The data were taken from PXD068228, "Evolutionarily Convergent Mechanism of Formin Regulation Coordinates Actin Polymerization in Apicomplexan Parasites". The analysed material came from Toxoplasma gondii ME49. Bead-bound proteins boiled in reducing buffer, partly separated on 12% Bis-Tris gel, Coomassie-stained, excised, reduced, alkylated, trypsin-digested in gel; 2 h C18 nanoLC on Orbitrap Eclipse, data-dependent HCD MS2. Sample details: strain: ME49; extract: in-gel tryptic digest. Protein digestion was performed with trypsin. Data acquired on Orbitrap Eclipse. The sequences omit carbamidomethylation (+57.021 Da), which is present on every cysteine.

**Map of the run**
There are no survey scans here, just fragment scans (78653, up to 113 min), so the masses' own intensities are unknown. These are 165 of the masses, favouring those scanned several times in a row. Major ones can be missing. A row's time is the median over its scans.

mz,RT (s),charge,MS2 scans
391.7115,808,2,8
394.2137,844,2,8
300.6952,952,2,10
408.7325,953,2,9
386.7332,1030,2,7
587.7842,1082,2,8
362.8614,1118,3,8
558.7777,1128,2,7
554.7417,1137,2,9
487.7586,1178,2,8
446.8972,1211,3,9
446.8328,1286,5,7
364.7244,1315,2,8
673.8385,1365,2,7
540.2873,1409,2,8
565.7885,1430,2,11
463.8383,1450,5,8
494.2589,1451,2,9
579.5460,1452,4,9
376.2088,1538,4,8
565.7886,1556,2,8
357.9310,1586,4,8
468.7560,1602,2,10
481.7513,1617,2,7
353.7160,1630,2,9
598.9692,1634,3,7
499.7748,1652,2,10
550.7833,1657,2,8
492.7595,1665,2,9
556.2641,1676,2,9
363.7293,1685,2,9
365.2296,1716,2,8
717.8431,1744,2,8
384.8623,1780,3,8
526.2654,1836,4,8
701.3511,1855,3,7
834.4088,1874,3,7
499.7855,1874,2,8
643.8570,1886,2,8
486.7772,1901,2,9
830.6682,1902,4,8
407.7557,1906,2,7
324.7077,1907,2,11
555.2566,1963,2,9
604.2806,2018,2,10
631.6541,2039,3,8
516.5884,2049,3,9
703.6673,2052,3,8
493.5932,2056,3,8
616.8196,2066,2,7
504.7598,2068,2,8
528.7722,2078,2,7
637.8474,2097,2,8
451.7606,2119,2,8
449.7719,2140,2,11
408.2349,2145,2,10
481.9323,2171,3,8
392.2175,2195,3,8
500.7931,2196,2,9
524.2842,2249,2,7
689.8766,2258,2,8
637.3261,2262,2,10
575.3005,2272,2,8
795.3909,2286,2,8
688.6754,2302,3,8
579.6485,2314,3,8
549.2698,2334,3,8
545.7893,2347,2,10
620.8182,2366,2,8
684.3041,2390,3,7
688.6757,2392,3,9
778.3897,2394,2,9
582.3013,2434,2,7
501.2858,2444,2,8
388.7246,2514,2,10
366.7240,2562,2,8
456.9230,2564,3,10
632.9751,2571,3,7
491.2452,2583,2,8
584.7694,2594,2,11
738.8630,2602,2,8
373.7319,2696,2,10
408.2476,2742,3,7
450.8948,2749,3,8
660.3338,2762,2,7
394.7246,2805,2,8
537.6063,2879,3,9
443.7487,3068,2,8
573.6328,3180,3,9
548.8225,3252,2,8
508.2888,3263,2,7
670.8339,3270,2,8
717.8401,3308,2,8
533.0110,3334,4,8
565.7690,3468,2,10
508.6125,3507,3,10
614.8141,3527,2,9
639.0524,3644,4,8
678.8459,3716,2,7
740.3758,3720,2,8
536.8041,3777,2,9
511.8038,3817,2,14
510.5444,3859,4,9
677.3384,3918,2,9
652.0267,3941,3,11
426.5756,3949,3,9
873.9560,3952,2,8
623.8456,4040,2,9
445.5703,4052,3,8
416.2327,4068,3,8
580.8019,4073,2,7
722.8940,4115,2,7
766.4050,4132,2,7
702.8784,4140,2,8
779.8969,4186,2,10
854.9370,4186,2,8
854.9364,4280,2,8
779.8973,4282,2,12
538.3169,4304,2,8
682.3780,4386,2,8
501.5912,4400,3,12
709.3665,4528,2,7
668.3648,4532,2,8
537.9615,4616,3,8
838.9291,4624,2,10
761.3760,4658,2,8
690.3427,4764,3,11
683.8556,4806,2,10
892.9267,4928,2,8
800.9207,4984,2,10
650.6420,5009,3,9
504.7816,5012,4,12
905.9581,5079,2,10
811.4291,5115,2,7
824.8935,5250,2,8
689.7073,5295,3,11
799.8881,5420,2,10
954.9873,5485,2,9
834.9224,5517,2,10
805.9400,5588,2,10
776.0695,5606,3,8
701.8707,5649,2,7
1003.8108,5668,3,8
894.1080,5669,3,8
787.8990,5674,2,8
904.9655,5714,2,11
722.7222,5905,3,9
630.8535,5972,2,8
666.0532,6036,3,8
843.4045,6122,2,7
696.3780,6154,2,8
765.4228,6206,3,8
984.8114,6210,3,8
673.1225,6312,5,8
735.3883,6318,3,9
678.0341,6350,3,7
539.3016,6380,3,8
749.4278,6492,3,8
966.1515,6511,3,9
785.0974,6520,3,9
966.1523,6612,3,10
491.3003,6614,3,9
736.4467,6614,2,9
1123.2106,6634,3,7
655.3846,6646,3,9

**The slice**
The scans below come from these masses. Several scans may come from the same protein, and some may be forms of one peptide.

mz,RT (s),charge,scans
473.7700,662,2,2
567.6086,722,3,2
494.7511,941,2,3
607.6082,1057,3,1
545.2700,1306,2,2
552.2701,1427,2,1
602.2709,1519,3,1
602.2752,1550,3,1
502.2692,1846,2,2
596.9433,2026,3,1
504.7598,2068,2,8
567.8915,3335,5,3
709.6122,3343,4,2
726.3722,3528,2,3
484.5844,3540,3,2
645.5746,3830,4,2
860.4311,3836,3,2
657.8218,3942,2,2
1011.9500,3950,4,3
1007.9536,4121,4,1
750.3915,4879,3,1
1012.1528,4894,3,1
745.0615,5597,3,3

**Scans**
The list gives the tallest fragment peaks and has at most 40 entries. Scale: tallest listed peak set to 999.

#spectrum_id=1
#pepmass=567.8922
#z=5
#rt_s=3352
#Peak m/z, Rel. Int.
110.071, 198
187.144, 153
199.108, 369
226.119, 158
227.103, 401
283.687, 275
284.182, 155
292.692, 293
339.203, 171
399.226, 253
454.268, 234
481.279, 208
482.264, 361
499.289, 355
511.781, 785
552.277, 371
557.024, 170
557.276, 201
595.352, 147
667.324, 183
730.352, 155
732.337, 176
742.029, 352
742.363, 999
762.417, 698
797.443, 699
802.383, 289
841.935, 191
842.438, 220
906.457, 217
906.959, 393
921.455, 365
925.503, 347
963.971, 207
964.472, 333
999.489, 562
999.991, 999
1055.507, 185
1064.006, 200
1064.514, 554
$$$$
Rank 1: QKEIIPEADESVRPQHSEPLTFER (prob. 90%)
Protein: Uncharacterized protein (TGME49_217680, S8EUV4)
Interpreted peaks: 110.071 (imm. H) | 226.119 (y(3)++) | 481.279 (b(4)-H2O) | 482.264 (b(4)-NH3) | 499.289 (b(4)) | 552.277 (y(4)) | 595.352 (b(5)-NH3) | 742.029 (y(19)+++) | 762.417 (y(6)) | 841.935 (y(14)++) | 842.438 (y(14)++ isotope) | 906.457 (y(15)++) | 906.959 (y(15)++ isotope) | 963.971 (y(16)++) | 964.472 (b(17)-NH3++) | 999.489 (y(17)++) | 999.991 (y(17)++ isotope) | 1055.507 (y(18)-NH3++) | 1064.006 (y(18)++)

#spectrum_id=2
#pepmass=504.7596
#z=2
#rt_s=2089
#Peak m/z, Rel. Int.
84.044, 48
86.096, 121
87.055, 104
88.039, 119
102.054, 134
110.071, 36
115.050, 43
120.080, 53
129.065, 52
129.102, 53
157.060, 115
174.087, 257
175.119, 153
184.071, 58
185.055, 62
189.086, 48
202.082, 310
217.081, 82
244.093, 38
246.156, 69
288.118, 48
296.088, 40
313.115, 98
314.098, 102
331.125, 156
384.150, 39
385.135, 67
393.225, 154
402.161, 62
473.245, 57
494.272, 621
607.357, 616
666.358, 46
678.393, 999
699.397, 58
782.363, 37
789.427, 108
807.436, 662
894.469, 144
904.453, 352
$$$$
Rank 1: NSEALTFAR (prob. 99%)
Protein: Uncharacterized protein (TGME49_217680, S8EUV4)
Interpreted peaks: 84.044 (imm. E-H2O) | 86.096 (imm. L/I) | 87.055 (a(1)) | 102.054 (imm. E) | 120.080 (imm. F) | 174.087 (a(2)) | 175.119 (y(1)) | 184.071 (b(2)-H2O) | 185.055 (b(2)-NH3) | 189.086 (internal SE-CO) | 202.082 (b(2)) | 217.081 (internal SE) | 246.156 (y(2)) | 288.118 (internal SEA) | 313.115 (b(3)-H2O) | 314.098 (b(3)-NH3) | 331.125 (b(3)) | 384.150 (b(4)-H2O) | 385.135 (b(4)-NH3) | 393.225 (y(3)) | 402.161 (b(4)) | 494.272 (y(4)) | 607.357 (y(5)) | 678.393 (y(6)) | 789.427 (y(7)-H2O) | 807.436 (y(7)) | 894.469 (y(8))

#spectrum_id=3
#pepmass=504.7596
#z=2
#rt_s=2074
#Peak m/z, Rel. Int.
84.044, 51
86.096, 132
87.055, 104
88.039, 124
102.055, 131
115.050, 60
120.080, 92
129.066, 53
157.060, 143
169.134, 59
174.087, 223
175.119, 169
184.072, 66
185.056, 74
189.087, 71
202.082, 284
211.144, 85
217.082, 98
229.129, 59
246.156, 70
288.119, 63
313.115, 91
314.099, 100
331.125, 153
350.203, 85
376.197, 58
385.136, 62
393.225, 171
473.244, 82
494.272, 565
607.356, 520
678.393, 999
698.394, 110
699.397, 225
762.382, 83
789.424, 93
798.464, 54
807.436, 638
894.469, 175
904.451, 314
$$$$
Same precursor as scan 2 and at about the same time. Shared peaks include scan 2's y(1), y(2), y(3), y(4), y(5), y(6), y(7) and y(8).
Rank 1: NSEALTFAR (prob. 99%)
Protein: Uncharacterized protein (TGME49_217680, S8EUV4)
Interpreted peaks: 84.044 (imm. E-H2O) | 86.096 (imm. L/I) | 87.055 (a(1)) | 102.055 (imm. E) | 120.080 (imm. F) | 174.087 (a(2)) | 175.119 (y(1)) | 184.072 (b(2)-H2O) | 185.056 (b(2)-NH3) | 189.087 (internal SE-CO) | 202.082 (b(2)) | 217.082 (internal SE) | 229.129 (y(2)-NH3) | 246.156 (y(2)) | 288.119 (internal SEA) | 313.115 (b(3)-H2O) | 314.099 (b(3)-NH3) | 331.125 (b(3)) | 376.197 (y(3)-NH3) | 385.136 (b(4)-NH3) | 393.225 (y(3)) | 494.272 (y(4)) | 607.356 (y(5)) | 678.393 (y(6)) | 789.424 (y(7)-H2O) | 807.436 (y(7)) | 894.469 (y(8))

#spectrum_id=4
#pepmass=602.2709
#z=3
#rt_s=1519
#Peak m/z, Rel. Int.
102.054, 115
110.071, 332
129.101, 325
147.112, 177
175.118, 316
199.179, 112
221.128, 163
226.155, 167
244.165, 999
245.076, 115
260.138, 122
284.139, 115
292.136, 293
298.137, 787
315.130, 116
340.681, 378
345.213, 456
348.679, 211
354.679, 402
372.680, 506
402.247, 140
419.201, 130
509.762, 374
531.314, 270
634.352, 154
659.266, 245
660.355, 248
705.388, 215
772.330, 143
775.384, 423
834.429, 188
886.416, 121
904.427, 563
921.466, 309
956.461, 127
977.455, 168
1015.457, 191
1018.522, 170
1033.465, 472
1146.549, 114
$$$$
Rank 1: HKDMM(ox)LEEDESVTPK (prob. 45%) / HKDM(ox)MLEEDESVTPK (prob. 45%)
Protein: Uncharacterized protein (TGME49_217680, S8EUV4)
Interpreted peaks (first sequence): 102.054 (imm. E) | 110.071 (imm. H) | 129.101 (y(1)-H2O) | 147.112 (y(1)) | 226.155 (y(2)-H2O) | 244.165 (y(2)) | 245.076 (internal ED) | 345.213 (y(3)) | 531.314 (y(5)) | 659.266 (b(5)) | 660.355 (y(6)) | 772.330 (b(13)-H2O++) | 775.384 (y(7)) | 886.416 (y(8)-H2O) | 904.427 (y(8)) | 1015.457 (y(9)-H2O) | 1033.465 (y(9)) | 1146.549 (y(10))

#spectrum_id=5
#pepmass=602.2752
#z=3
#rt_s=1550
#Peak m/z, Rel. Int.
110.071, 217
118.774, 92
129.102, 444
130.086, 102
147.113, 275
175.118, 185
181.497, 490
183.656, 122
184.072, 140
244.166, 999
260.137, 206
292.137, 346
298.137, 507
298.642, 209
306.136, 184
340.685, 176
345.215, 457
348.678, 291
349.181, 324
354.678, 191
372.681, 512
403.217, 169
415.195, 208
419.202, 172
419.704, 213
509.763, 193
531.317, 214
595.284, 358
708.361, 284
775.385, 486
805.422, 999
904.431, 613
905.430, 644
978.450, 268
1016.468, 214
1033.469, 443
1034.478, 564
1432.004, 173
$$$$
Rank 1: HKDMM(ox)LEEDESVTPK (prob. 60%) / HKDM(ox)MLEEDESVTPK (prob. 40%)
Protein: Uncharacterized protein (TGME49_217680, S8EUV4)
Interpreted peaks (first sequence): 110.071 (imm. H) | 129.102 (y(1)-H2O) | 130.086 (y(1)-NH3) | 147.113 (y(1)) | 244.166 (y(2)) | 345.215 (y(3)) | 531.317 (y(5)) | 775.385 (y(7)) | 904.431 (y(8)) | 905.430 (y(8) isotope) | 1033.469 (y(9)) | 1034.478 (y(9) isotope)

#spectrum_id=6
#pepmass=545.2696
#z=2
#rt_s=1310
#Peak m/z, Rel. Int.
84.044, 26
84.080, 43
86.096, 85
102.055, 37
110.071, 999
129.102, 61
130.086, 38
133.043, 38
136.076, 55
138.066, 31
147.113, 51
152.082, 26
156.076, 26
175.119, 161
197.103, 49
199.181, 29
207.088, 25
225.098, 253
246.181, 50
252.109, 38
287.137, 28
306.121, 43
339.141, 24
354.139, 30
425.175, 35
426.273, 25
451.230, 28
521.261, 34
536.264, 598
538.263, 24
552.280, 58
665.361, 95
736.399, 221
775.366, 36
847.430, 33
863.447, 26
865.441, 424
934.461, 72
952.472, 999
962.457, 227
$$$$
Rank 1: HSEALTFER (prob. 99%)
Protein: Uncharacterized protein (TGME49_217680, S8EUV4)
Interpreted peaks: 84.044 (imm. E-H2O) | 86.096 (imm. L/I) | 102.055 (imm. E) | 110.071 (imm. H) | 175.119 (y(1)) | 197.103 (a(2)) | 207.088 (b(2)-H2O) | 225.098 (b(2)) | 287.137 (y(2)-NH3) | 354.139 (b(3)) | 425.175 (b(4)) | 451.230 (y(3)) | 536.264 (prec-H2O++) | 538.263 (b(5)) | 552.280 (y(4)) | 665.361 (y(5)) | 736.399 (y(6)) | 847.430 (y(7)-H2O) | 865.441 (y(7)) | 934.461 (y(8)-H2O) | 952.472 (y(8))

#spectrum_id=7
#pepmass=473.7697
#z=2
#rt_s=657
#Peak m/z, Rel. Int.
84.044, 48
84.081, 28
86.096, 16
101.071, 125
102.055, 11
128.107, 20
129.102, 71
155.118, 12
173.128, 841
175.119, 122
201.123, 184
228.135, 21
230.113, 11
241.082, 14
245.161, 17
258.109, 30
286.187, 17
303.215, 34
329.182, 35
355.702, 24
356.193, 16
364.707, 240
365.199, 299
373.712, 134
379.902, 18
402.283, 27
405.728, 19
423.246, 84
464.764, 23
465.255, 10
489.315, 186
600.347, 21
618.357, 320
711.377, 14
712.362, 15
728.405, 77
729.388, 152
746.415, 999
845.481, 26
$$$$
Rank 1: TVQESVKR (prob. 99%)
Protein: Uncharacterized protein (TGME49_217680, S8EUV4)
Interpreted peaks: 84.044 (imm. E-H2O) | 84.081 (imm. K-NH3) | 101.071 (imm. Q) | 102.055 (imm. E) | 173.128 (a(2)) | 175.119 (y(1)) | 201.123 (b(2)) | 228.135 (internal VQ) | 230.113 (internal QE-CO) | 245.161 (y(4)++) | 258.109 (internal QE) | 286.187 (y(2)-NH3) | 303.215 (y(2)) | 329.182 (b(3)) | 364.707 (y(6)-H2O++) | 365.199 (y(6)-NH3++) | 373.712 (y(6)++) | 402.283 (y(3)) | 423.246 (y(7)++) | 464.764 (prec-H2O++) | 465.255 (prec-NH3++) | 489.315 (y(4)) | 600.347 (y(5)-H2O) | 618.357 (y(5)) | 728.405 (y(6)-H2O) | 729.388 (y(6)-NH3) | 746.415 (y(6)) | 845.481 (y(7))

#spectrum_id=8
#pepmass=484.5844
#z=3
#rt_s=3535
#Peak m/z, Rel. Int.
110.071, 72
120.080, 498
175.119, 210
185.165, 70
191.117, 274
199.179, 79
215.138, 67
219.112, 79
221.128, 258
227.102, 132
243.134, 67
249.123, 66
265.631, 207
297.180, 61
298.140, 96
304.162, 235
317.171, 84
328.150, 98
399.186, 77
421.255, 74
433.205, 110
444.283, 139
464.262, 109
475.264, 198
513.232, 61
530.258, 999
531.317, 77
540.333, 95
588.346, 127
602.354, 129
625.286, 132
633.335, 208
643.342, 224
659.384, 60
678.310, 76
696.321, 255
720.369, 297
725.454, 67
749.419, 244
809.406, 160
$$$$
Rank 1: APETPEAILPEER (prob. 99%)
Protein: Uncharacterized protein (TGME49_217680, S8EUV4)
Interpreted peaks: 175.119 (y(1)) | 227.102 (internal PE) | 265.631 (y(4)++) | 298.140 (b(3)) | 304.162 (y(2)) | 328.150 (internal PET) | 399.186 (b(4)) | 433.205 (y(3)) | 513.232 (y(4)-NH3) | 530.258 (y(4)) | 625.286 (b(6)) | 643.342 (y(5)) | 678.310 (b(7)-H2O) | 696.321 (b(7)) | 809.406 (b(8))
Probably co-isolated: AFFASPSLK/2 at m/z 484.26, with 219.112 (b(2)) | 444.283 (y(4)) | 531.317 (y(5)) | 602.354 (y(6)) | 749.419 (y(7))

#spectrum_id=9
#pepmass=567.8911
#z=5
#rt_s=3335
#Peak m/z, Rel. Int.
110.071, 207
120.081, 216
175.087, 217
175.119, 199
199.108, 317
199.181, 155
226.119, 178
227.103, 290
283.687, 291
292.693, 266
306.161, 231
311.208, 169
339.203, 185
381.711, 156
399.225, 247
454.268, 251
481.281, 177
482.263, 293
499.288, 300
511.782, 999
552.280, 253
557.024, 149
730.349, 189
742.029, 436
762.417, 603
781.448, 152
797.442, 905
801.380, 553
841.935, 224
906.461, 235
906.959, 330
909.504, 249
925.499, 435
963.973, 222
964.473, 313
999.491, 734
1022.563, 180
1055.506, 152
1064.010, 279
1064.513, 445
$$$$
The same precursor as scan 1 and at about the same time. Shared peaks include that scan's y(4), y(6), y(14)++, y(15)++, y(16)++, y(17)++, y(18)++ and y(19)+++.
Rank 1: QKEIIPEADESVRPQHSEPLTFER (prob. 90%)
Protein: Uncharacterized protein (TGME49_217680, S8EUV4)
Interpreted peaks: 110.071 (imm. H) | 120.081 (b(2)-H2O++) | 175.119 (y(1)) | 199.108 (internal PE-CO) | 226.119 (y(3)++) | 227.103 (internal PE) | 381.711 (y(6)++) | 481.281 (b(4)-H2O) | 482.263 (b(4)-NH3) | 499.288 (b(4)) | 552.280 (y(4)) | 742.029 (y(19)+++) | 762.417 (y(6)) | 841.935 (y(14)++) | 906.461 (y(15)++) | 906.959 (y(15)++ isotope) | 909.504 (b(8)) | 963.973 (y(16)++) | 964.473 (b(17)-NH3++) | 999.491 (y(17)++) | 1055.506 (y(18)-NH3++) | 1064.010 (y(18)++) | 1064.513 (y(18)++ isotope)

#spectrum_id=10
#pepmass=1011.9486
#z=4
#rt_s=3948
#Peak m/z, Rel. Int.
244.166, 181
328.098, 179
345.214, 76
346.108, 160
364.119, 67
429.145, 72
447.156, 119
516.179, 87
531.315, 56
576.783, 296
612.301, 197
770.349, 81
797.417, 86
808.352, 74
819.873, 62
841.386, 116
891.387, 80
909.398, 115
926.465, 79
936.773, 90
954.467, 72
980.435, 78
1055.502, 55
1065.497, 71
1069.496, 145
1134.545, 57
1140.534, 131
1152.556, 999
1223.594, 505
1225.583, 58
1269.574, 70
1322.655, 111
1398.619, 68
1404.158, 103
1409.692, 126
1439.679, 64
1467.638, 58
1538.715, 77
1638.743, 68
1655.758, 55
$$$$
Rank 1: ESM(ox)TSDGQESVAPYGHESVALDAEESVAPEEHESVTPK (prob. 90%)
Protein: Uncharacterized protein (TGME49_217680, S8EUV4)
Interpreted peaks: 244.166 (y(2)) | 345.214 (y(3)) | 346.108 (b(3)-H2O) | 364.119 (b(3)) | 447.156 (b(4)-H2O) | 531.315 (y(5)) | 576.783 (y(10)++) | 612.301 (y(11)++) | 797.417 (y(7)) | 926.465 (y(8)) | 1055.502 (y(9)) | 1134.545 (y(10)-H2O) | 1152.556 (y(10)) | 1223.594 (y(11)) | 1322.655 (y(12)) | 1404.158 (y(26)++) | 1409.692 (y(13)) | 1439.679 (y(27)++)

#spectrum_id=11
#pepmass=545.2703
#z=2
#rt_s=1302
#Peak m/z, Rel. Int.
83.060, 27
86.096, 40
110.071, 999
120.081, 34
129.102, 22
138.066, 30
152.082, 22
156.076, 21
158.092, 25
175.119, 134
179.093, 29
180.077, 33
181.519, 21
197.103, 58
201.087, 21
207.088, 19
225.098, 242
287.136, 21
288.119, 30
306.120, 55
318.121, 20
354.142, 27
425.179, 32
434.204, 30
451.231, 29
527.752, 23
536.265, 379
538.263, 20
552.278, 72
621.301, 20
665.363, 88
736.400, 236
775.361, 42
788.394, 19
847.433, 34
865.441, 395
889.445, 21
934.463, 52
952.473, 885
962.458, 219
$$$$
The same precursor as scan 6 and at about the same time. Recurring here: scan 6's b(5), y(1), y(3), y(4), y(5), y(6), y(7) and y(8).
Rank 1: HSEALTFER (prob. 99%)
Protein: Uncharacterized protein (TGME49_217680, S8EUV4)
Interpreted peaks: 86.096 (imm. L/I) | 110.071 (imm. H) | 120.081 (imm. F) | 158.092 (y(1)-NH3) | 175.119 (y(1)) | 197.103 (a(2)) | 201.087 (internal EA) | 207.088 (b(2)-H2O) | 225.098 (b(2)) | 287.136 (y(2)-NH3) | 288.119 (internal SEA) | 354.142 (b(3)) | 425.179 (b(4)) | 434.204 (y(3)-NH3) | 451.231 (y(3)) | 536.265 (prec-H2O++) | 538.263 (b(5)) | 552.278 (y(4)) | 621.301 (b(6)-H2O) | 665.363 (y(5)) | 736.400 (y(6)) | 847.433 (y(7)-H2O) | 865.441 (y(7)) | 934.463 (y(8)-H2O) | 952.473 (y(8))

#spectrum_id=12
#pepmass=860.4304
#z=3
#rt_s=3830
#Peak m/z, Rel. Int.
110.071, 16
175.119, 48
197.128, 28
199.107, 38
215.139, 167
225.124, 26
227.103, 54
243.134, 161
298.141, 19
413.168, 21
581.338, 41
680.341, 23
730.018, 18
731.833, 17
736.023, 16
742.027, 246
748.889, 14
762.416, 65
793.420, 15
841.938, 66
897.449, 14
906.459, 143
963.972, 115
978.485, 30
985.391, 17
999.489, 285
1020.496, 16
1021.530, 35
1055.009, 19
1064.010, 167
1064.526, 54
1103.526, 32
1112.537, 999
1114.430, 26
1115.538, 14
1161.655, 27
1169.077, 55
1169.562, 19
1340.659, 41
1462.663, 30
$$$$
Against scan 9, this peptide measures about 256.15 Da lighter. The peaks in common include scan 9's y(1), y(6), y(14)++, y(15)++, y(16)++, y(17)++, y(18)++ and y(19)+++. Moved by the same mass: that scan's b(4) to 243.134 (b(2) here).
Rank 1: EIIPEADESVRPQHSEPLTFER (prob. 99%)
Protein: Uncharacterized protein (TGME49_217680, S8EUV4)
Interpreted peaks: 110.071 (imm. H) | 175.119 (y(1)) | 199.107 (internal PE-CO) | 215.139 (a(2)) | 225.124 (b(2)-H2O) | 227.103 (internal PE) | 243.134 (b(2)) | 298.141 (internal PEA) | 413.168 (internal PEAD) | 742.027 (y(19)+++) | 748.889 (y(12)++) | 762.416 (y(6)) | 841.938 (y(14)++) | 897.449 (y(15)-H2O++) | 906.459 (y(15)++) | 963.972 (y(16)++) | 978.485 (y(8)) | 999.489 (y(17)++) | 1055.009 (y(18)-H2O++) | 1064.010 (y(18)++) | 1103.526 (y(19)-H2O++) | 1112.537 (y(19)++) | 1115.538 (y(9)) | 1169.077 (y(20)++) | 1340.659 (y(11))

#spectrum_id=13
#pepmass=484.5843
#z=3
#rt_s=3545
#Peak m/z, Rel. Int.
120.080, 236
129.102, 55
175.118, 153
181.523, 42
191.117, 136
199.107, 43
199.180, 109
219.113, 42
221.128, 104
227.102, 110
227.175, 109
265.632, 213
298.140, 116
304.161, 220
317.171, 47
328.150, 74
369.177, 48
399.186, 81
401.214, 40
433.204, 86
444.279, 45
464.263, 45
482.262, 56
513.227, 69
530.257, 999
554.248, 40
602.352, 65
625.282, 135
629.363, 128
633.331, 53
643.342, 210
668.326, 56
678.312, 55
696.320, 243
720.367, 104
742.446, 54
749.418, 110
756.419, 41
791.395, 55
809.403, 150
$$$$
Same precursor as scan 8 and at about the same time. Recurring here: that scan's b(7), b(8), y(1), y(2), y(3), y(4), y(4)++ and y(5).
Rank 1: APETPEAILPEER (prob. 99%)
Protein: Uncharacterized protein (TGME49_217680, S8EUV4)
Interpreted peaks: 175.118 (y(1)) | 199.107 (internal TP) | 199.180 (internal IL-CO) | 227.102 (internal PE) | 227.175 (internal IL) | 265.632 (y(4)++) | 298.140 (b(3)) | 304.161 (y(2)) | 328.150 (internal PET) | 399.186 (b(4)) | 433.204 (y(3)) | 513.227 (y(4)-NH3) | 530.257 (y(4)) | 554.248 (internal PETPE) | 625.282 (b(6)) | 643.342 (y(5)) | 668.326 (a(7)) | 678.312 (b(7)-H2O) | 696.320 (b(7)) | 756.419 (y(6)) | 791.395 (b(8)-H2O) | 809.403 (b(8))

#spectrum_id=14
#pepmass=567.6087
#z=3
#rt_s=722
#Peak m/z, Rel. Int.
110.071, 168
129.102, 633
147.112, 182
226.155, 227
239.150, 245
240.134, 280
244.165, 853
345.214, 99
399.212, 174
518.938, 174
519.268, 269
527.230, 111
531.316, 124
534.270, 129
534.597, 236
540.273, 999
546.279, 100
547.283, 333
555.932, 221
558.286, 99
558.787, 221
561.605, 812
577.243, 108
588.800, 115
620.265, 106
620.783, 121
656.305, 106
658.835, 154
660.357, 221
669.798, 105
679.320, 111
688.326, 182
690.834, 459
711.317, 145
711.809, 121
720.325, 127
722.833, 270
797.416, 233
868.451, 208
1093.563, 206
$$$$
Rank 1: QKGM(ox)M(ox)PQAHESVTPK (prob. 99%)
Protein: Uncharacterized protein (TGME49_217680, S8EUV4)
Interpreted peaks: 110.071 (imm. H) | 129.102 (y(1)-H2O) | 147.112 (y(1)) | 226.155 (y(2)-H2O) | 239.150 (b(2)-H2O) | 240.134 (b(2)-NH3) | 244.165 (y(2)) | 345.214 (y(3)) | 399.212 (y(7)++) | 531.316 (y(5)) | 546.279 (prec-CH4SO+++) | 547.283 (y(10)++) | 561.605 (prec-H2O+++) | 577.243 (b(10)-NH3++) | 620.265 (b(11)-H2O++) | 660.357 (y(6)) | 669.798 (b(12)-H2O++) | 690.834 (y(13)-CH4SO++) | 720.325 (b(13)-H2O++) | 722.833 (y(13)++) | 797.416 (y(7)) | 868.451 (y(8)) | 1093.563 (y(10))

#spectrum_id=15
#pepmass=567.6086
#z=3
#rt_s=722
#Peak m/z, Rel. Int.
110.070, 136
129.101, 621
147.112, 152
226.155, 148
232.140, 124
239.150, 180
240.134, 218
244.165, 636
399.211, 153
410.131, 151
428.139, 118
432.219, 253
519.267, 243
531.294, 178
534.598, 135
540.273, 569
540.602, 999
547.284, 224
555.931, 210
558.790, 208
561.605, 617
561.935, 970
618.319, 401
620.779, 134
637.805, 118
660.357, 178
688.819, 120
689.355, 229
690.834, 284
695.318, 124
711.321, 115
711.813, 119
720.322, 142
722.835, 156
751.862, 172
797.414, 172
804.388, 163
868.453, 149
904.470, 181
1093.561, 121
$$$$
Same precursor as scan 14 and at about the same time. Shared peaks include that scan's y(2), y(6), y(7), y(7)++, y(8), y(10), y(10)++ and y(13)++.
Rank 1: QKGM(ox)M(ox)PQAHESVTPK (prob. 99%)
Protein: Uncharacterized protein (TGME49_217680, S8EUV4)
Interpreted peaks: 110.070 (imm. H) | 129.101 (y(1)-H2O) | 147.112 (y(1)) | 226.155 (y(2)-H2O) | 239.150 (b(2)-H2O) | 240.134 (b(2)-NH3) | 244.165 (y(2)) | 399.211 (y(7)++) | 547.284 (y(10)++) | 561.605 (prec-H2O+++) | 561.935 (prec-NH3+++) | 660.357 (y(6)) | 690.834 (y(13)-CH4SO++) | 720.322 (b(13)-H2O++) | 722.835 (y(13)++) | 797.414 (y(7)) | 868.453 (y(8)) | 1093.561 (y(10))

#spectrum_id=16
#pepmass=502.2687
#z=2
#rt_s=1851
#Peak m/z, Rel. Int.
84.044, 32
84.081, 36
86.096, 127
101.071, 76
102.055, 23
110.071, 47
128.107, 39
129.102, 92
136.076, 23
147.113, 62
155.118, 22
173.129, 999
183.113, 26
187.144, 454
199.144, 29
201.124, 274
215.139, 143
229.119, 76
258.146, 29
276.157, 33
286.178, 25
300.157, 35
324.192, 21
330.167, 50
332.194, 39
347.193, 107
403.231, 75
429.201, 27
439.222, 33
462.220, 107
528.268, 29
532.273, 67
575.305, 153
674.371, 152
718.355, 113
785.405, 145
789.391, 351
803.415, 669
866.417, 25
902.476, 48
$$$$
Rank 1: TVEVLDAEK (prob. 99%)
Protein: Uncharacterized protein (TGME49_217680, S8EUV4)
Interpreted peaks: 84.044 (imm. E-H2O) | 84.081 (imm. K-NH3) | 86.096 (imm. L/I) | 102.055 (imm. E) | 129.102 (y(1)-H2O) | 147.113 (y(1)) | 173.129 (a(2)) | 183.113 (b(2)-H2O) | 201.124 (b(2)) | 229.119 (internal VE) | 258.146 (y(2)-H2O) | 276.157 (y(2)) | 300.157 (internal LDA) | 330.167 (b(3)) | 347.193 (y(3)) | 429.201 (internal LDAE) | 462.220 (y(4)) | 575.305 (y(5)) | 674.371 (y(6)) | 785.405 (y(7)-H2O) | 803.415 (y(7)) | 902.476 (y(8))

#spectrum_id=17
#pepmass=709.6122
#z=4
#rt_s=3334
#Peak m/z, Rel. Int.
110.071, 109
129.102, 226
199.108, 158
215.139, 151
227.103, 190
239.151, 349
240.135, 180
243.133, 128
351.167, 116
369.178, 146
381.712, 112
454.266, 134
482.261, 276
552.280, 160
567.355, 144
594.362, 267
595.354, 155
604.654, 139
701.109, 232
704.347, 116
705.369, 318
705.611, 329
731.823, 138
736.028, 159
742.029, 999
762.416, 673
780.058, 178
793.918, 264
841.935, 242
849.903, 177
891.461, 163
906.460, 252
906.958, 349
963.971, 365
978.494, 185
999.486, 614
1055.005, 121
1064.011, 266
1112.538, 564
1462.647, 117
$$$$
The same neutral mass as scan 9, in a different charge state and at about the same time. Shared peaks include scan 9's y(6), y(6)++, y(14)++, y(15)++, y(16)++, y(17)++, y(18)++ and y(19)+++.
Rank 1: QKEIIPEADESVRPQHSEPLTFER (prob. 90%)
Protein: Uncharacterized protein (TGME49_217680, S8EUV4)
Interpreted peaks: 110.071 (imm. H) | 199.108 (internal PE-CO) | 215.139 (internal LT) | 227.103 (internal PE) | 239.151 (b(2)-H2O) | 240.135 (b(2)-NH3) | 243.133 (internal EI) | 369.178 (b(3)-NH3) | 381.712 (y(6)++) | 482.261 (b(4)-NH3) | 552.280 (y(4)) | 594.362 (b(5)-H2O) | 595.354 (b(5)-NH3) | 742.029 (y(19)+++) | 762.416 (y(6)) | 841.935 (y(14)++) | 891.461 (y(7)) | 906.460 (y(15)++) | 906.958 (y(15)++ isotope) | 963.971 (y(16)++) | 978.494 (y(8)) | 999.486 (y(17)++) | 1055.005 (y(18)-H2O++) | 1064.011 (y(18)++) | 1112.538 (y(19)++)

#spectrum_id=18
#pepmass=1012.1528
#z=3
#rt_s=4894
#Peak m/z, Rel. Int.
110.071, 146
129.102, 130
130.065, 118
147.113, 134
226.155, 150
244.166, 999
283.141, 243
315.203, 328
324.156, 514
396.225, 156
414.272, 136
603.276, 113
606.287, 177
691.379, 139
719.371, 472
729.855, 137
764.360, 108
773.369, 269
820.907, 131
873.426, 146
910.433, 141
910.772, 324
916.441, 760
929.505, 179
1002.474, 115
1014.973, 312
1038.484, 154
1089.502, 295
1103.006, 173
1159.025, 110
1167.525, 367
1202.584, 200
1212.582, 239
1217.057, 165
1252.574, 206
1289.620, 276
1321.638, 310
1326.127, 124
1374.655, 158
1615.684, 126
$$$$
Rank 1: WTPPEPNALPLYNDHSLSSNEEEVAPK (prob. 90%)
Protein: Uncharacterized protein (TGME49_217680, S8EUV4)
Interpreted peaks: 110.071 (imm. H) | 129.102 (y(1)-H2O) | 147.113 (y(1)) | 226.155 (y(2)-H2O) | 244.166 (y(2)) | 283.141 (internal PNA) | 315.203 (y(3)) | 324.156 (internal PPE) | 396.225 (internal PNAL) | 414.272 (y(4)) | 603.276 (internal PLYND) | 606.287 (internal PPEPNA) | 873.426 (b(15)++) | 916.441 (y(25)+++) | 1002.474 (y(9)) | 1014.973 (y(18)++) | 1089.502 (y(10)) | 1202.584 (y(11)) | 1212.582 (y(22)++) | 1289.620 (y(12))

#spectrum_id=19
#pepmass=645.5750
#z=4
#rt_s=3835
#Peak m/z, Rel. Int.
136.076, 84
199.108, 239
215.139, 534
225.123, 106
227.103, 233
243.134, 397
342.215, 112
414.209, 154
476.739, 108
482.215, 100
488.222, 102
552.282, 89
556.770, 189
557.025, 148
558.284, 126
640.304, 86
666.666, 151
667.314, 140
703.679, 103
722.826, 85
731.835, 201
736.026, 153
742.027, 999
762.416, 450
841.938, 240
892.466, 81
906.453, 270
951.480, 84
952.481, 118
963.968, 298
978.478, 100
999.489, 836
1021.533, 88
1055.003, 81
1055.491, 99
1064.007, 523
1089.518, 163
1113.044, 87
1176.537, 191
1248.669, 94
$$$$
Same neutral mass as scan 12, in a different charge state and at about the same time. The peaks in common include scan 12's y(6), y(8), y(14)++, y(15)++, y(16)++, y(17)++, y(18)++ and y(19)+++.
Rank 1: EIIPEADESVRPQHSEPLTFER (prob. 99%)
Protein: Uncharacterized protein (TGME49_217680, S8EUV4)
Interpreted peaks: 199.108 (internal PE-CO) | 215.139 (a(2)) | 225.123 (b(2)-H2O) | 227.103 (internal PE) | 243.134 (b(2)) | 552.282 (y(4)) | 556.770 (y(19)++++) | 557.025 (y(19)++++ isotope) | 558.284 (y(9)++) | 666.666 (y(17)+++) | 742.027 (y(19)+++) | 762.416 (y(6)) | 841.938 (y(14)++) | 906.453 (y(15)++) | 963.968 (y(16)++) | 978.478 (y(8)) | 999.489 (y(17)++) | 1055.003 (y(18)-H2O++) | 1055.491 (y(18)-NH3++) | 1064.007 (y(18)++)

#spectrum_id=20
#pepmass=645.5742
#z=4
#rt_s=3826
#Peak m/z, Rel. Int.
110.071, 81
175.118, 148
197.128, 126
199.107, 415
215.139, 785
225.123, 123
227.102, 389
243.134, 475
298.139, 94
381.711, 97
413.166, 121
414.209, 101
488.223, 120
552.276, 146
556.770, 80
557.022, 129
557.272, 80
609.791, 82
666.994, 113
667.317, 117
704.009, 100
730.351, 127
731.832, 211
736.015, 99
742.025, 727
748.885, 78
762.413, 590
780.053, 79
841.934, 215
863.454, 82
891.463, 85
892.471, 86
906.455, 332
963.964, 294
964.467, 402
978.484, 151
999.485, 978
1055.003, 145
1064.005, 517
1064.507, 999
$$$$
Same neutral mass as scan 12, in a different charge state and at about the same time. The peaks in common include scan 12's y(8), y(12)++, y(14)++, y(15)++, y(16)++, y(17)++, y(18)++ and y(19)+++.
Rank 1: EIIPEADESVRPQHSEPLTFER (prob. 99%)
Protein: Uncharacterized protein (TGME49_217680, S8EUV4)
Interpreted peaks: 110.071 (imm. H) | 175.118 (y(1)) | 199.107 (internal PE-CO) | 215.139 (a(2)) | 225.123 (b(2)-H2O) | 227.102 (internal PE) | 243.134 (b(2)) | 298.139 (internal PEA) | 381.711 (y(6)++) | 413.166 (internal PEAD) | 552.276 (y(4)) | 556.770 (y(19)++++) | 557.022 (y(19)++++ isotope) | 557.272 (y(19)++++ 2nd isotope) | 742.025 (y(19)+++) | 748.885 (y(12)++) | 762.413 (y(6)) | 841.934 (y(14)++) | 891.463 (y(7)) | 892.471 (y(7) isotope) | 906.455 (y(15)++) | 963.964 (y(16)++) | 964.467 (y(16)++ isotope) | 978.484 (y(8)) | 999.485 (y(17)++) | 1055.003 (y(18)-H2O++) | 1064.005 (y(18)++) | 1064.507 (y(18)++ isotope)

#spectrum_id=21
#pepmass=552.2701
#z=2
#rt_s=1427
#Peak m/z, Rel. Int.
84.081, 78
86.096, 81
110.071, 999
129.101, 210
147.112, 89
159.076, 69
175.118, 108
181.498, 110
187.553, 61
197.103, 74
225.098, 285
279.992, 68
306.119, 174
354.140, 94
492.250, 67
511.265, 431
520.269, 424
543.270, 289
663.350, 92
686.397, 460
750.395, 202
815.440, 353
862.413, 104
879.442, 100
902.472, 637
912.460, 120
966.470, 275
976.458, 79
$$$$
Rank 1: HSEPLM(ox)FAR (prob. 99%)
Protein: Uncharacterized protein (TGME49_217680, S8EUV4)
Interpreted peaks: 86.096 (imm. L/I) | 110.071 (imm. H) | 175.118 (y(1)) | 197.103 (a(2)) | 225.098 (b(2)) | 354.140 (b(3)) | 520.269 (prec-CH4SO++) | 686.397 (y(6)-CH4SO) | 750.395 (y(6)) | 815.440 (y(7)-CH4SO) | 862.413 (y(7)-NH3) | 879.442 (y(7)) | 902.472 (y(8)-CH4SO) | 966.470 (y(8))

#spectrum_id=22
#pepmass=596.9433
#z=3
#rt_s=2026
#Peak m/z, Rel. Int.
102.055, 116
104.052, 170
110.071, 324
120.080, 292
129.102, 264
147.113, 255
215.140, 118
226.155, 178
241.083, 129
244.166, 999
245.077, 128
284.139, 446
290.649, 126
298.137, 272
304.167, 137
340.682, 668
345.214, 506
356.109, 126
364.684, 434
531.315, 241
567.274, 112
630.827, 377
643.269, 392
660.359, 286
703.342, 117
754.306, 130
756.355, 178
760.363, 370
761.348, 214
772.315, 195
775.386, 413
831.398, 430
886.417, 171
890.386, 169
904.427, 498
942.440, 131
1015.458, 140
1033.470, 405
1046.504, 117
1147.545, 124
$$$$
Rank 1: HKDMMLEEDESVTPK (prob. 99%)
Protein: Uncharacterized protein (TGME49_217680, S8EUV4)
Interpreted peaks: 102.055 (imm. E) | 104.052 (imm. M) | 110.071 (imm. H) | 129.102 (y(1)-H2O) | 147.113 (y(1)) | 226.155 (y(2)-H2O) | 244.166 (y(2)) | 245.077 (internal ED) | 345.214 (y(3)) | 531.315 (y(5)) | 643.269 (b(5)) | 660.359 (y(6)) | 756.355 (b(6)) | 775.386 (y(7)) | 886.417 (y(8)-H2O) | 904.427 (y(8)) | 1015.458 (y(9)-H2O) | 1033.470 (y(9))

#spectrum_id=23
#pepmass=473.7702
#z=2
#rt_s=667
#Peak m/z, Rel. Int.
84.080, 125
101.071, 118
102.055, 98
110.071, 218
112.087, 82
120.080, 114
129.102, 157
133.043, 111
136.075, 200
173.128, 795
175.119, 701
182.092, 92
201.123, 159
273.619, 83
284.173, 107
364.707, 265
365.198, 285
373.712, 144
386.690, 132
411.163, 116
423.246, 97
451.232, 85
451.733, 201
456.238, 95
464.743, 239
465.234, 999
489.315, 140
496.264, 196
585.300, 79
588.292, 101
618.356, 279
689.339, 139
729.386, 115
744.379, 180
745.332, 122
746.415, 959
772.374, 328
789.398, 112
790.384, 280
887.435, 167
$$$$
The same precursor as scan 7 and at about the same time. The peaks in common include that scan's b(2), y(1), y(4), y(5), y(6), y(6)++ and y(7)++.
Rank 1: TVQESVKR (prob. 99%)
Protein: Uncharacterized protein (TGME49_217680, S8EUV4)
Interpreted peaks: 84.080 (imm. K-NH3) | 101.071 (imm. Q) | 102.055 (imm. E) | 112.087 (imm. R-NH3) | 173.128 (a(2)) | 175.119 (y(1)) | 201.123 (b(2)) | 364.707 (y(6)-H2O++) | 365.198 (y(6)-NH3++) | 373.712 (y(6)++) | 423.246 (y(7)++) | 489.315 (y(4)) | 618.356 (y(5)) | 729.386 (y(6)-NH3) | 746.415 (y(6))

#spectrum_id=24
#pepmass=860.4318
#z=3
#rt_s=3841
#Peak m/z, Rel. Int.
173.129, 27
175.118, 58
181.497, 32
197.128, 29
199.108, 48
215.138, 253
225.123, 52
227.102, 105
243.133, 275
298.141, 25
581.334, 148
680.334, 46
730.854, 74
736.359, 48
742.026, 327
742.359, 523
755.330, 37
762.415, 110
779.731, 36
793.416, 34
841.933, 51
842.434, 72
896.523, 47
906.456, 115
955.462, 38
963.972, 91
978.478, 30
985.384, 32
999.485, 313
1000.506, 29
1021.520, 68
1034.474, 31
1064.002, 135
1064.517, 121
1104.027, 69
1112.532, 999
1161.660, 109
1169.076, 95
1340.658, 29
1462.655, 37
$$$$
The same neutral mass as scan 19, at another charge and at about the same time. Recurring here: that scan's b(2), y(6), y(14)++, y(15)++, y(16)++, y(17)++, y(18)++ and y(19)+++.
Rank 1: EIIPEADESVRPQHSEPLTFER (prob. 99%)
Protein: Uncharacterized protein (TGME49_217680, S8EUV4)
Interpreted peaks: 175.118 (y(1)) | 199.108 (internal PE-CO) | 215.138 (a(2)) | 225.123 (b(2)-H2O) | 227.102 (internal PE) | 243.133 (b(2)) | 298.141 (internal PEA) | 742.026 (y(19)+++) | 742.359 (y(19)+++ isotope) | 762.415 (y(6)) | 841.933 (y(14)++) | 842.434 (y(14)++ isotope) | 906.456 (y(15)++) | 955.462 (y(16)-NH3++) | 963.972 (y(16)++) | 999.485 (y(17)++) | 1064.002 (y(18)++) | 1104.027 (y(19)-NH3++) | 1112.532 (y(19)++) | 1169.076 (y(20)++) | 1340.658 (y(11))

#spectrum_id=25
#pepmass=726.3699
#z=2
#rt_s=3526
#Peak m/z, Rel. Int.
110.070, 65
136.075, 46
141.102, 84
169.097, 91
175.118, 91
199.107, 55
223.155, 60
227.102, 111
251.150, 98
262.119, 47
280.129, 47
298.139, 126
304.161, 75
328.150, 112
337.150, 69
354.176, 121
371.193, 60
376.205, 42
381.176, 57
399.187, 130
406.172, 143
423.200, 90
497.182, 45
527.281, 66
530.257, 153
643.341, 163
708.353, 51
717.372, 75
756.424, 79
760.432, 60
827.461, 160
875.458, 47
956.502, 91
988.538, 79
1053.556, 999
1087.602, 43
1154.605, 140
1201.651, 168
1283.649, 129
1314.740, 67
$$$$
The same neutral mass as scan 13, in a different charge state and at about the same time. Shared peaks include scan 13's b(3), b(4), y(1), y(2), y(4), y(5) and y(6).
Rank 1: APETPEAILPEER (prob. 99%)
Protein: Uncharacterized protein (TGME49_217680, S8EUV4)
Interpreted peaks: 141.102 (a(2)) | 169.097 (b(2)) | 175.118 (y(1)) | 199.107 (internal TP) | 227.102 (internal PE) | 280.129 (b(3)-H2O) | 298.139 (b(3)) | 304.161 (y(2)) | 328.150 (internal PET) | 371.193 (a(4)) | 381.176 (b(4)-H2O) | 399.187 (b(4)) | 527.281 (y(9)++) | 530.257 (y(4)) | 643.341 (y(5)) | 717.372 (prec-H2O++) | 756.424 (y(6)) | 827.461 (y(7)) | 956.502 (y(8)) | 1053.556 (y(9)) | 1154.605 (y(10)) | 1283.649 (y(11))
Probably co-isolated: HLNVLDTAIQTAR/2 at m/z 726.40, with 251.150 (b(2)) | 760.432 (y(7)) | 875.458 (y(8)) | 988.538 (y(9)) | 1201.651 (y(11)) | 1314.740 (y(12))

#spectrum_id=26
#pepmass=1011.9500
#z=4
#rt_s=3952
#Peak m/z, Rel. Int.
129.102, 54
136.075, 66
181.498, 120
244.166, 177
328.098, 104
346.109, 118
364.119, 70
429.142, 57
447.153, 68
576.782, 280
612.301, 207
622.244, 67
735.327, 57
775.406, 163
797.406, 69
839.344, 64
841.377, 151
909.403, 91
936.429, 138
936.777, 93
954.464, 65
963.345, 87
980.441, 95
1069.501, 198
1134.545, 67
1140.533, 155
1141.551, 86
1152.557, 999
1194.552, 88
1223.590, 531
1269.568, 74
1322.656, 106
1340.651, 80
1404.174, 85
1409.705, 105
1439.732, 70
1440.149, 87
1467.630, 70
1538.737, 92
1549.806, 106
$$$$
Same precursor as scan 10 and at about the same time. Shared peaks include scan 10's y(7), y(10), y(10)++, y(11), y(11)++, y(12), y(13) and y(26)++.
Rank 1: ESM(ox)TSDGQESVAPYGHESVALDAEESVAPEEHESVTPK (prob. 60%) / none of these (prob. 40%)
Protein: Uncharacterized protein (TGME49_217680, S8EUV4), if the peptide is right
Interpreted peaks: 129.102 (y(1)-H2O) | 136.075 (imm. Y) | 244.166 (y(2)) | 346.109 (b(3)-H2O) | 364.119 (b(3)) | 447.153 (b(4)-H2O) | 576.782 (y(10)++) | 612.301 (y(11)++) | 622.244 (internal PEEHE) | 797.406 (y(7)) | 936.429 (y(26)+++) | 963.345 (b(9)-H2O) | 1134.545 (y(10)-H2O) | 1152.557 (y(10)) | 1223.590 (y(11)) | 1322.656 (y(12)) | 1404.174 (y(26)++) | 1409.705 (y(13)) | 1538.737 (y(14))

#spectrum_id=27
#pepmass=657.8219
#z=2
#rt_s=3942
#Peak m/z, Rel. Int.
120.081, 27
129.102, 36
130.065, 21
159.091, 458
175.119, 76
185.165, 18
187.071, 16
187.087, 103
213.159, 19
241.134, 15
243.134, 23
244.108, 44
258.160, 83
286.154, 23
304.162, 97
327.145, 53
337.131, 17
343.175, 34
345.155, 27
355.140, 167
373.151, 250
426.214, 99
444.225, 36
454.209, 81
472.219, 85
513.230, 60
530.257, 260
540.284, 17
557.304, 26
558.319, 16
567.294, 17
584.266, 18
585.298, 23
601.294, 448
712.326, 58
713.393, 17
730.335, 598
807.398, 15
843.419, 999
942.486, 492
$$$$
Rank 1: EGWVLEAPEER (prob. 99%)
Protein: Uncharacterized protein (TGME49_217680, S8EUV4)
Interpreted peaks: 159.091 (imm. W) | 175.119 (y(1)) | 185.165 (internal VL-CO) | 187.071 (b(2)) | 213.159 (internal VL) | 243.134 (internal LE) | 244.108 (internal GW) | 286.154 (y(2)-H2O) | 304.162 (y(2)) | 343.175 (internal GWV) | 345.155 (a(3)) | 355.140 (b(3)-H2O) | 373.151 (b(3)) | 444.225 (a(4)) | 454.209 (b(4)-H2O) | 472.219 (b(4)) | 513.230 (y(4)-NH3) | 530.257 (y(4)) | 557.304 (a(5)) | 567.294 (b(5)-H2O) | 584.266 (y(5)-NH3) | 585.298 (b(5)) | 601.294 (y(5)) | 712.326 (y(6)-H2O) | 730.335 (y(6)) | 843.419 (y(7)) | 942.486 (y(8))

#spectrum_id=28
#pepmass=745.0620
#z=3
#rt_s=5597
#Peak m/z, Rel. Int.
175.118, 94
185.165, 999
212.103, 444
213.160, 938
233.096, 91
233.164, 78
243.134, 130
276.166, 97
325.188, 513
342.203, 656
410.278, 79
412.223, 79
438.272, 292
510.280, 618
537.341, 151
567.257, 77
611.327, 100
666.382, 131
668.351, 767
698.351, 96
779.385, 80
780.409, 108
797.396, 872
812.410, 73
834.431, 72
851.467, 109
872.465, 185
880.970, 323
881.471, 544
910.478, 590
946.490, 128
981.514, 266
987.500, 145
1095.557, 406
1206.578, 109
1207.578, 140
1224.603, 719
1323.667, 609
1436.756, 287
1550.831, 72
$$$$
Rank 1: VLEMPNLLVENALEGTPHTR (prob. 99%)
Protein: Uncharacterized protein (TGME49_217680, S8EUV4)
Interpreted peaks: 175.118 (y(1)) | 185.165 (a(2)) | 212.103 (internal PN) | 213.160 (b(2)) | 243.134 (internal LE) | 276.166 (y(2)) | 325.188 (internal PNL) | 342.203 (b(3)) | 438.272 (internal PNLL) | 510.280 (y(4)) | 537.341 (internal PNLLV) | 611.327 (y(5)) | 666.382 (internal PNLLVE) | 668.351 (y(6)) | 779.385 (y(7)-H2O) | 797.396 (y(7)) | 872.465 (y(16)-NH3++) | 880.970 (y(16)++) | 881.471 (y(16)++ isotope) | 910.478 (y(8)) | 946.490 (y(17)++) | 981.514 (y(9)) | 1095.557 (y(10)) | 1206.578 (y(11)-H2O) | 1207.578 (y(11)-NH3) | 1224.603 (y(11)) | 1323.667 (y(12))

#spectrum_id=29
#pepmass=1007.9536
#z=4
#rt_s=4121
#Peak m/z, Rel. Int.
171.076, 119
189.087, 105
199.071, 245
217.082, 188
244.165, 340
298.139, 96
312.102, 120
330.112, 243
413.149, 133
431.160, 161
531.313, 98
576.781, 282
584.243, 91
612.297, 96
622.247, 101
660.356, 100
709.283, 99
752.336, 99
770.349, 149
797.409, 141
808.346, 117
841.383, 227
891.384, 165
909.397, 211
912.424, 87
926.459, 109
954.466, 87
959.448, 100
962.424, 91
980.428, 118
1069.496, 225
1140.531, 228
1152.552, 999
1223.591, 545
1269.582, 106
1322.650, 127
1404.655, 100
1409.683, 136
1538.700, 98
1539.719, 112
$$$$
Relative to scan 10, this peptide measures about 15.98 Da lighter. Shared peaks include scan 10's y(7), y(8), y(10), y(10)++, y(11), y(11)++, y(12) and y(13).
Rank 1: ESMTSDGQESVAPYGHESVALDAEESVAPEEHESVTPK (prob. 90%)
Protein: Uncharacterized protein (TGME49_217680, S8EUV4)
Interpreted peaks: 189.087 (a(2)) | 199.071 (b(2)-H2O) | 217.082 (b(2)) | 244.165 (y(2)) | 298.139 (internal APE) | 330.112 (b(3)-H2O) | 431.160 (b(4)-H2O) | 531.313 (y(5)) | 576.781 (y(10)++) | 584.243 (internal PYGHE) | 612.297 (y(11)++) | 622.247 (internal PEEHE) | 660.356 (y(6)) | 709.283 (internal PEEHES) | 797.409 (y(7)) | 926.459 (y(8)) | 1152.552 (y(10)) | 1223.591 (y(11)) | 1322.650 (y(12)) | 1409.683 (y(13))

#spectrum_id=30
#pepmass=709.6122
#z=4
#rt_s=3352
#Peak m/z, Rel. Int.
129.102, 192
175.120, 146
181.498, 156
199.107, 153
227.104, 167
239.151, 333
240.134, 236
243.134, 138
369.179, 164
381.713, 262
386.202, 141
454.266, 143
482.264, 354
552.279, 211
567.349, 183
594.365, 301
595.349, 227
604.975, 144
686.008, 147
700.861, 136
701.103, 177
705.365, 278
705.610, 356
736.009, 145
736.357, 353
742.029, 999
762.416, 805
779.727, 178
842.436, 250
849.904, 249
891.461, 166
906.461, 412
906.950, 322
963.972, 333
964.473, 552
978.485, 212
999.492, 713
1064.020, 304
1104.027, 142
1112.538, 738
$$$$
Same precursor as scan 17 and at about the same time. The peaks in common include that scan's y(7), y(8), y(15)++, y(16)++, y(17)++, y(18)++, y(19)++ and y(19)+++.
Rank 1: QKEIIPEADESVRPQHSEPLTFER (prob. 99%)
Protein: Uncharacterized protein (TGME49_217680, S8EUV4)
Interpreted peaks: 175.120 (y(1)) | 199.107 (internal PE-CO) | 227.104 (internal PE) | 239.151 (b(2)-H2O) | 240.134 (b(2)-NH3) | 243.134 (internal EI) | 369.179 (b(3)-NH3) | 381.713 (y(6)++) | 386.202 (b(3)) | 482.264 (b(4)-NH3) | 552.279 (y(4)) | 594.365 (b(5)-H2O) | 595.349 (b(5)-NH3) | 705.365 (prec-NH3++++) | 705.610 (prec-NH3++++ isotope) | 742.029 (y(19)+++) | 762.416 (y(6)) | 779.727 (y(20)+++) | 891.461 (y(7)) | 906.461 (y(15)++) | 963.972 (y(16)++) | 964.473 (y(16)++ isotope) | 978.485 (y(8)) | 999.492 (y(17)++) | 1064.020 (y(18)++) | 1104.027 (y(19)-NH3++) | 1112.538 (y(19)++)

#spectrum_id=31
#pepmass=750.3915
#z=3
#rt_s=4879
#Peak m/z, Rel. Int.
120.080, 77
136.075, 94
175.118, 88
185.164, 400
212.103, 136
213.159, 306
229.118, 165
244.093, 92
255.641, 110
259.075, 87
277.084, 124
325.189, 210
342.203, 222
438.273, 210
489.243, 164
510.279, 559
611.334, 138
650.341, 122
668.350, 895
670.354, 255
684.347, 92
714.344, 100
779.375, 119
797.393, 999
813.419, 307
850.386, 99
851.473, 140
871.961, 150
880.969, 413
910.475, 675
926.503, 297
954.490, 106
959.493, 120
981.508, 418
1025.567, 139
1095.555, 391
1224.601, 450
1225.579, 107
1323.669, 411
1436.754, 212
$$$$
Compared with scan 28, the neutral mass is about 15.99 Da heavier. The peaks in common include that scan's y(6), y(7), y(8), y(9), y(10), y(11), y(12) and y(16)++. Shifted by that mass, divided by the ion's charge: scan 28's y(17)++ to 954.490.
Rank 1: VLEM(ox)PNLLVENALEGTPHTR (prob. 99%)
Protein: Uncharacterized protein (TGME49_217680, S8EUV4)
Interpreted peaks: 175.118 (y(1)) | 185.164 (a(2)) | 212.103 (internal PN) | 213.159 (b(2)) | 229.118 (internal VE) | 244.093 (internal EN) | 255.641 (y(4)++) | 259.075 (internal EM(ox)-H2O) | 277.084 (internal EM(ox)) | 325.189 (internal PNL) | 342.203 (b(3)) | 438.273 (internal PNLL) | 489.243 (b(4)) | 510.279 (y(4)) | 611.334 (y(5)) | 650.341 (y(6)-H2O) | 668.350 (y(6)) | 779.375 (y(7)-H2O) | 797.393 (y(7)) | 813.419 (b(7)) | 871.961 (y(16)-H2O++) | 880.969 (y(16)++) | 910.475 (y(8)) | 926.503 (b(8)) | 954.490 (y(17)++) | 981.508 (y(9)) | 1025.567 (b(9)) | 1095.555 (y(10)) | 1224.601 (y(11)) | 1323.669 (y(12)) | 1436.754 (y(13))

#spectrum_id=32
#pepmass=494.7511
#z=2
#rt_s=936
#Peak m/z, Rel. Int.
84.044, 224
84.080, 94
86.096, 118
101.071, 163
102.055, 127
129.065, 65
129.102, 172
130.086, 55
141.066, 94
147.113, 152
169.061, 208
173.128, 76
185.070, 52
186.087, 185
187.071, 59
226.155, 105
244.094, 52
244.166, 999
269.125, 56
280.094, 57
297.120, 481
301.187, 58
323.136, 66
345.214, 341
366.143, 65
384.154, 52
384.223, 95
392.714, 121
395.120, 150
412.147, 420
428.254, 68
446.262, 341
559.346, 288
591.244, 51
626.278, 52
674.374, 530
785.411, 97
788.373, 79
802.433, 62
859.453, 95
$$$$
Rank 1: EGQDLTTPK (prob. 99%)
Protein: Uncharacterized protein (TGME49_217680, S8EUV4)
Interpreted peaks: 84.044 (imm. E-H2O) | 84.080 (imm. K-NH3) | 86.096 (imm. L/I) | 101.071 (imm. Q) | 102.055 (a(1)) | 129.102 (y(1)-H2O) | 130.086 (y(1)-NH3) | 147.113 (y(1)) | 169.061 (b(2)-H2O) | 186.087 (internal GQ) | 187.071 (b(2)) | 226.155 (y(2)-H2O) | 244.094 (internal QD) | 244.166 (y(2)) | 297.120 (b(3)-H2O) | 345.214 (y(3)) | 392.714 (y(7)-H2O++) | 412.147 (b(4)-H2O) | 428.254 (y(4)-H2O) | 446.262 (y(4)) | 559.346 (y(5)) | 626.278 (b(6)-H2O) | 674.374 (y(6)) | 785.411 (y(7)-NH3) | 802.433 (y(7)) | 859.453 (y(8))

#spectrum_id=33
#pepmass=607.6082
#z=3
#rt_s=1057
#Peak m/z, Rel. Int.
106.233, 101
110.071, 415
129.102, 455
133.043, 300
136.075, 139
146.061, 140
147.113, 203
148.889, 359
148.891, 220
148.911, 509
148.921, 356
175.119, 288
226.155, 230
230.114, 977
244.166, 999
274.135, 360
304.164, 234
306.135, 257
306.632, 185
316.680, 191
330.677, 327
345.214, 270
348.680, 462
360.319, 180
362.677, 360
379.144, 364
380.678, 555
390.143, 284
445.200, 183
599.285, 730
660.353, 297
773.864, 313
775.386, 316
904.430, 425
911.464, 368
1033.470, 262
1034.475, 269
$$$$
Relative to scan 22, the neutral mass is about 31.99 Da heavier. Shared peaks include that scan's y(1), y(2), y(3), y(6), y(7), y(8) and y(9).
Rank 1: HKDM(ox)M(ox)LEEDESVTPK (prob. 99%)
Protein: Uncharacterized protein (TGME49_217680, S8EUV4)
Interpreted peaks: 110.071 (imm. H) | 129.102 (y(1)-H2O) | 147.113 (y(1)) | 226.155 (y(2)-H2O) | 244.166 (y(2)) | 345.214 (y(3)) | 660.353 (y(6)) | 775.386 (y(7)) | 904.430 (y(8)) | 1033.470 (y(9)) | 1034.475 (y(9) isotope)

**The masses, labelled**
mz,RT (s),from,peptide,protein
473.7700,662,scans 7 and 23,TVQESVKR,Uncharacterized protein (S8EUV4)
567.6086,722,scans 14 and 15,QKGM(ox)M(ox)PQAHESVTPK,Uncharacterized protein (S8EUV4)
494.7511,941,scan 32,EGQDLTTPK,Uncharacterized protein (S8EUV4)
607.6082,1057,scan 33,HKDM(ox)M(ox)LEEDESVTPK,Uncharacterized protein (S8EUV4)
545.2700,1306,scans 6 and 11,HSEALTFER,Uncharacterized protein (S8EUV4)
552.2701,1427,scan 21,HSEPLM(ox)FAR,Uncharacterized protein (S8EUV4)
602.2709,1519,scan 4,HKDMM(ox)LEEDESVTPK (site uncertain),Uncharacterized protein (S8EUV4)
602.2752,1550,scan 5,HKDMM(ox)LEEDESVTPK (site uncertain),Uncharacterized protein (S8EUV4)
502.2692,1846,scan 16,TVEVLDAEK,Uncharacterized protein (S8EUV4)
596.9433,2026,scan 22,HKDMMLEEDESVTPK,Uncharacterized protein (S8EUV4)
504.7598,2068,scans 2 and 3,NSEALTFAR,Uncharacterized protein (S8EUV4)
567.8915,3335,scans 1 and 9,QKEIIPEADESVRPQHSEPLTFER,Uncharacterized protein (S8EUV4)
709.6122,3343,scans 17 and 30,QKEIIPEADESVRPQHSEPLTFER,Uncharacterized protein (S8EUV4)
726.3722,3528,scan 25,APETPEAILPEER,Uncharacterized protein (S8EUV4)
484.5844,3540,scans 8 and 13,APETPEAILPEER,Uncharacterized protein (S8EUV4)
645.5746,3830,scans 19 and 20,EIIPEADESVRPQHSEPLTFER,Uncharacterized protein (S8EUV4)
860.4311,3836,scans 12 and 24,EIIPEADESVRPQHSEPLTFER,Uncharacterized protein (S8EUV4)
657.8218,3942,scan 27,EGWVLEAPEER,Uncharacterized protein (S8EUV4)
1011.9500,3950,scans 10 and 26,ESM(ox)TSDGQESVAPYGHESVALDAEESVAPEEHESVTPK,Uncharacterized protein (S8EUV4)
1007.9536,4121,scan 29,ESMTSDGQESVAPYGHESVALDAEESVAPEEHESVTPK,Uncharacterized protein (S8EUV4)
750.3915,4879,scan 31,VLEM(ox)PNLLVENALEGTPHTR,Uncharacterized protein (S8EUV4)
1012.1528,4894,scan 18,WTPPEPNALPLYNDHSLSSNEEEVAPK,Uncharacterized protein (S8EUV4)
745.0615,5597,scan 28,VLEMPNLLVENALEGTPHTR,Uncharacterized protein (S8EUV4)

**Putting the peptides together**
- Scans 1, 2, 3, 4, 5, 6, 7, 8, 9, 10, 11, 12, 13, 14, 15, 16, 17, 18, 19, 20, 21, 22, 23, 24, 25, 27, 28, 29, 30, 31, 32 and 33: 15 peptides of Uncharacterized protein (TGME49_217680, S8EUV4). These scans cover residues 1785-1793, 1798-1817, 1825-1851, 1865-1877, 1883-1899, 1923-2028, 2044-2052 and 2125-2139 of its 2234 residues. Scan 26 may belong here too.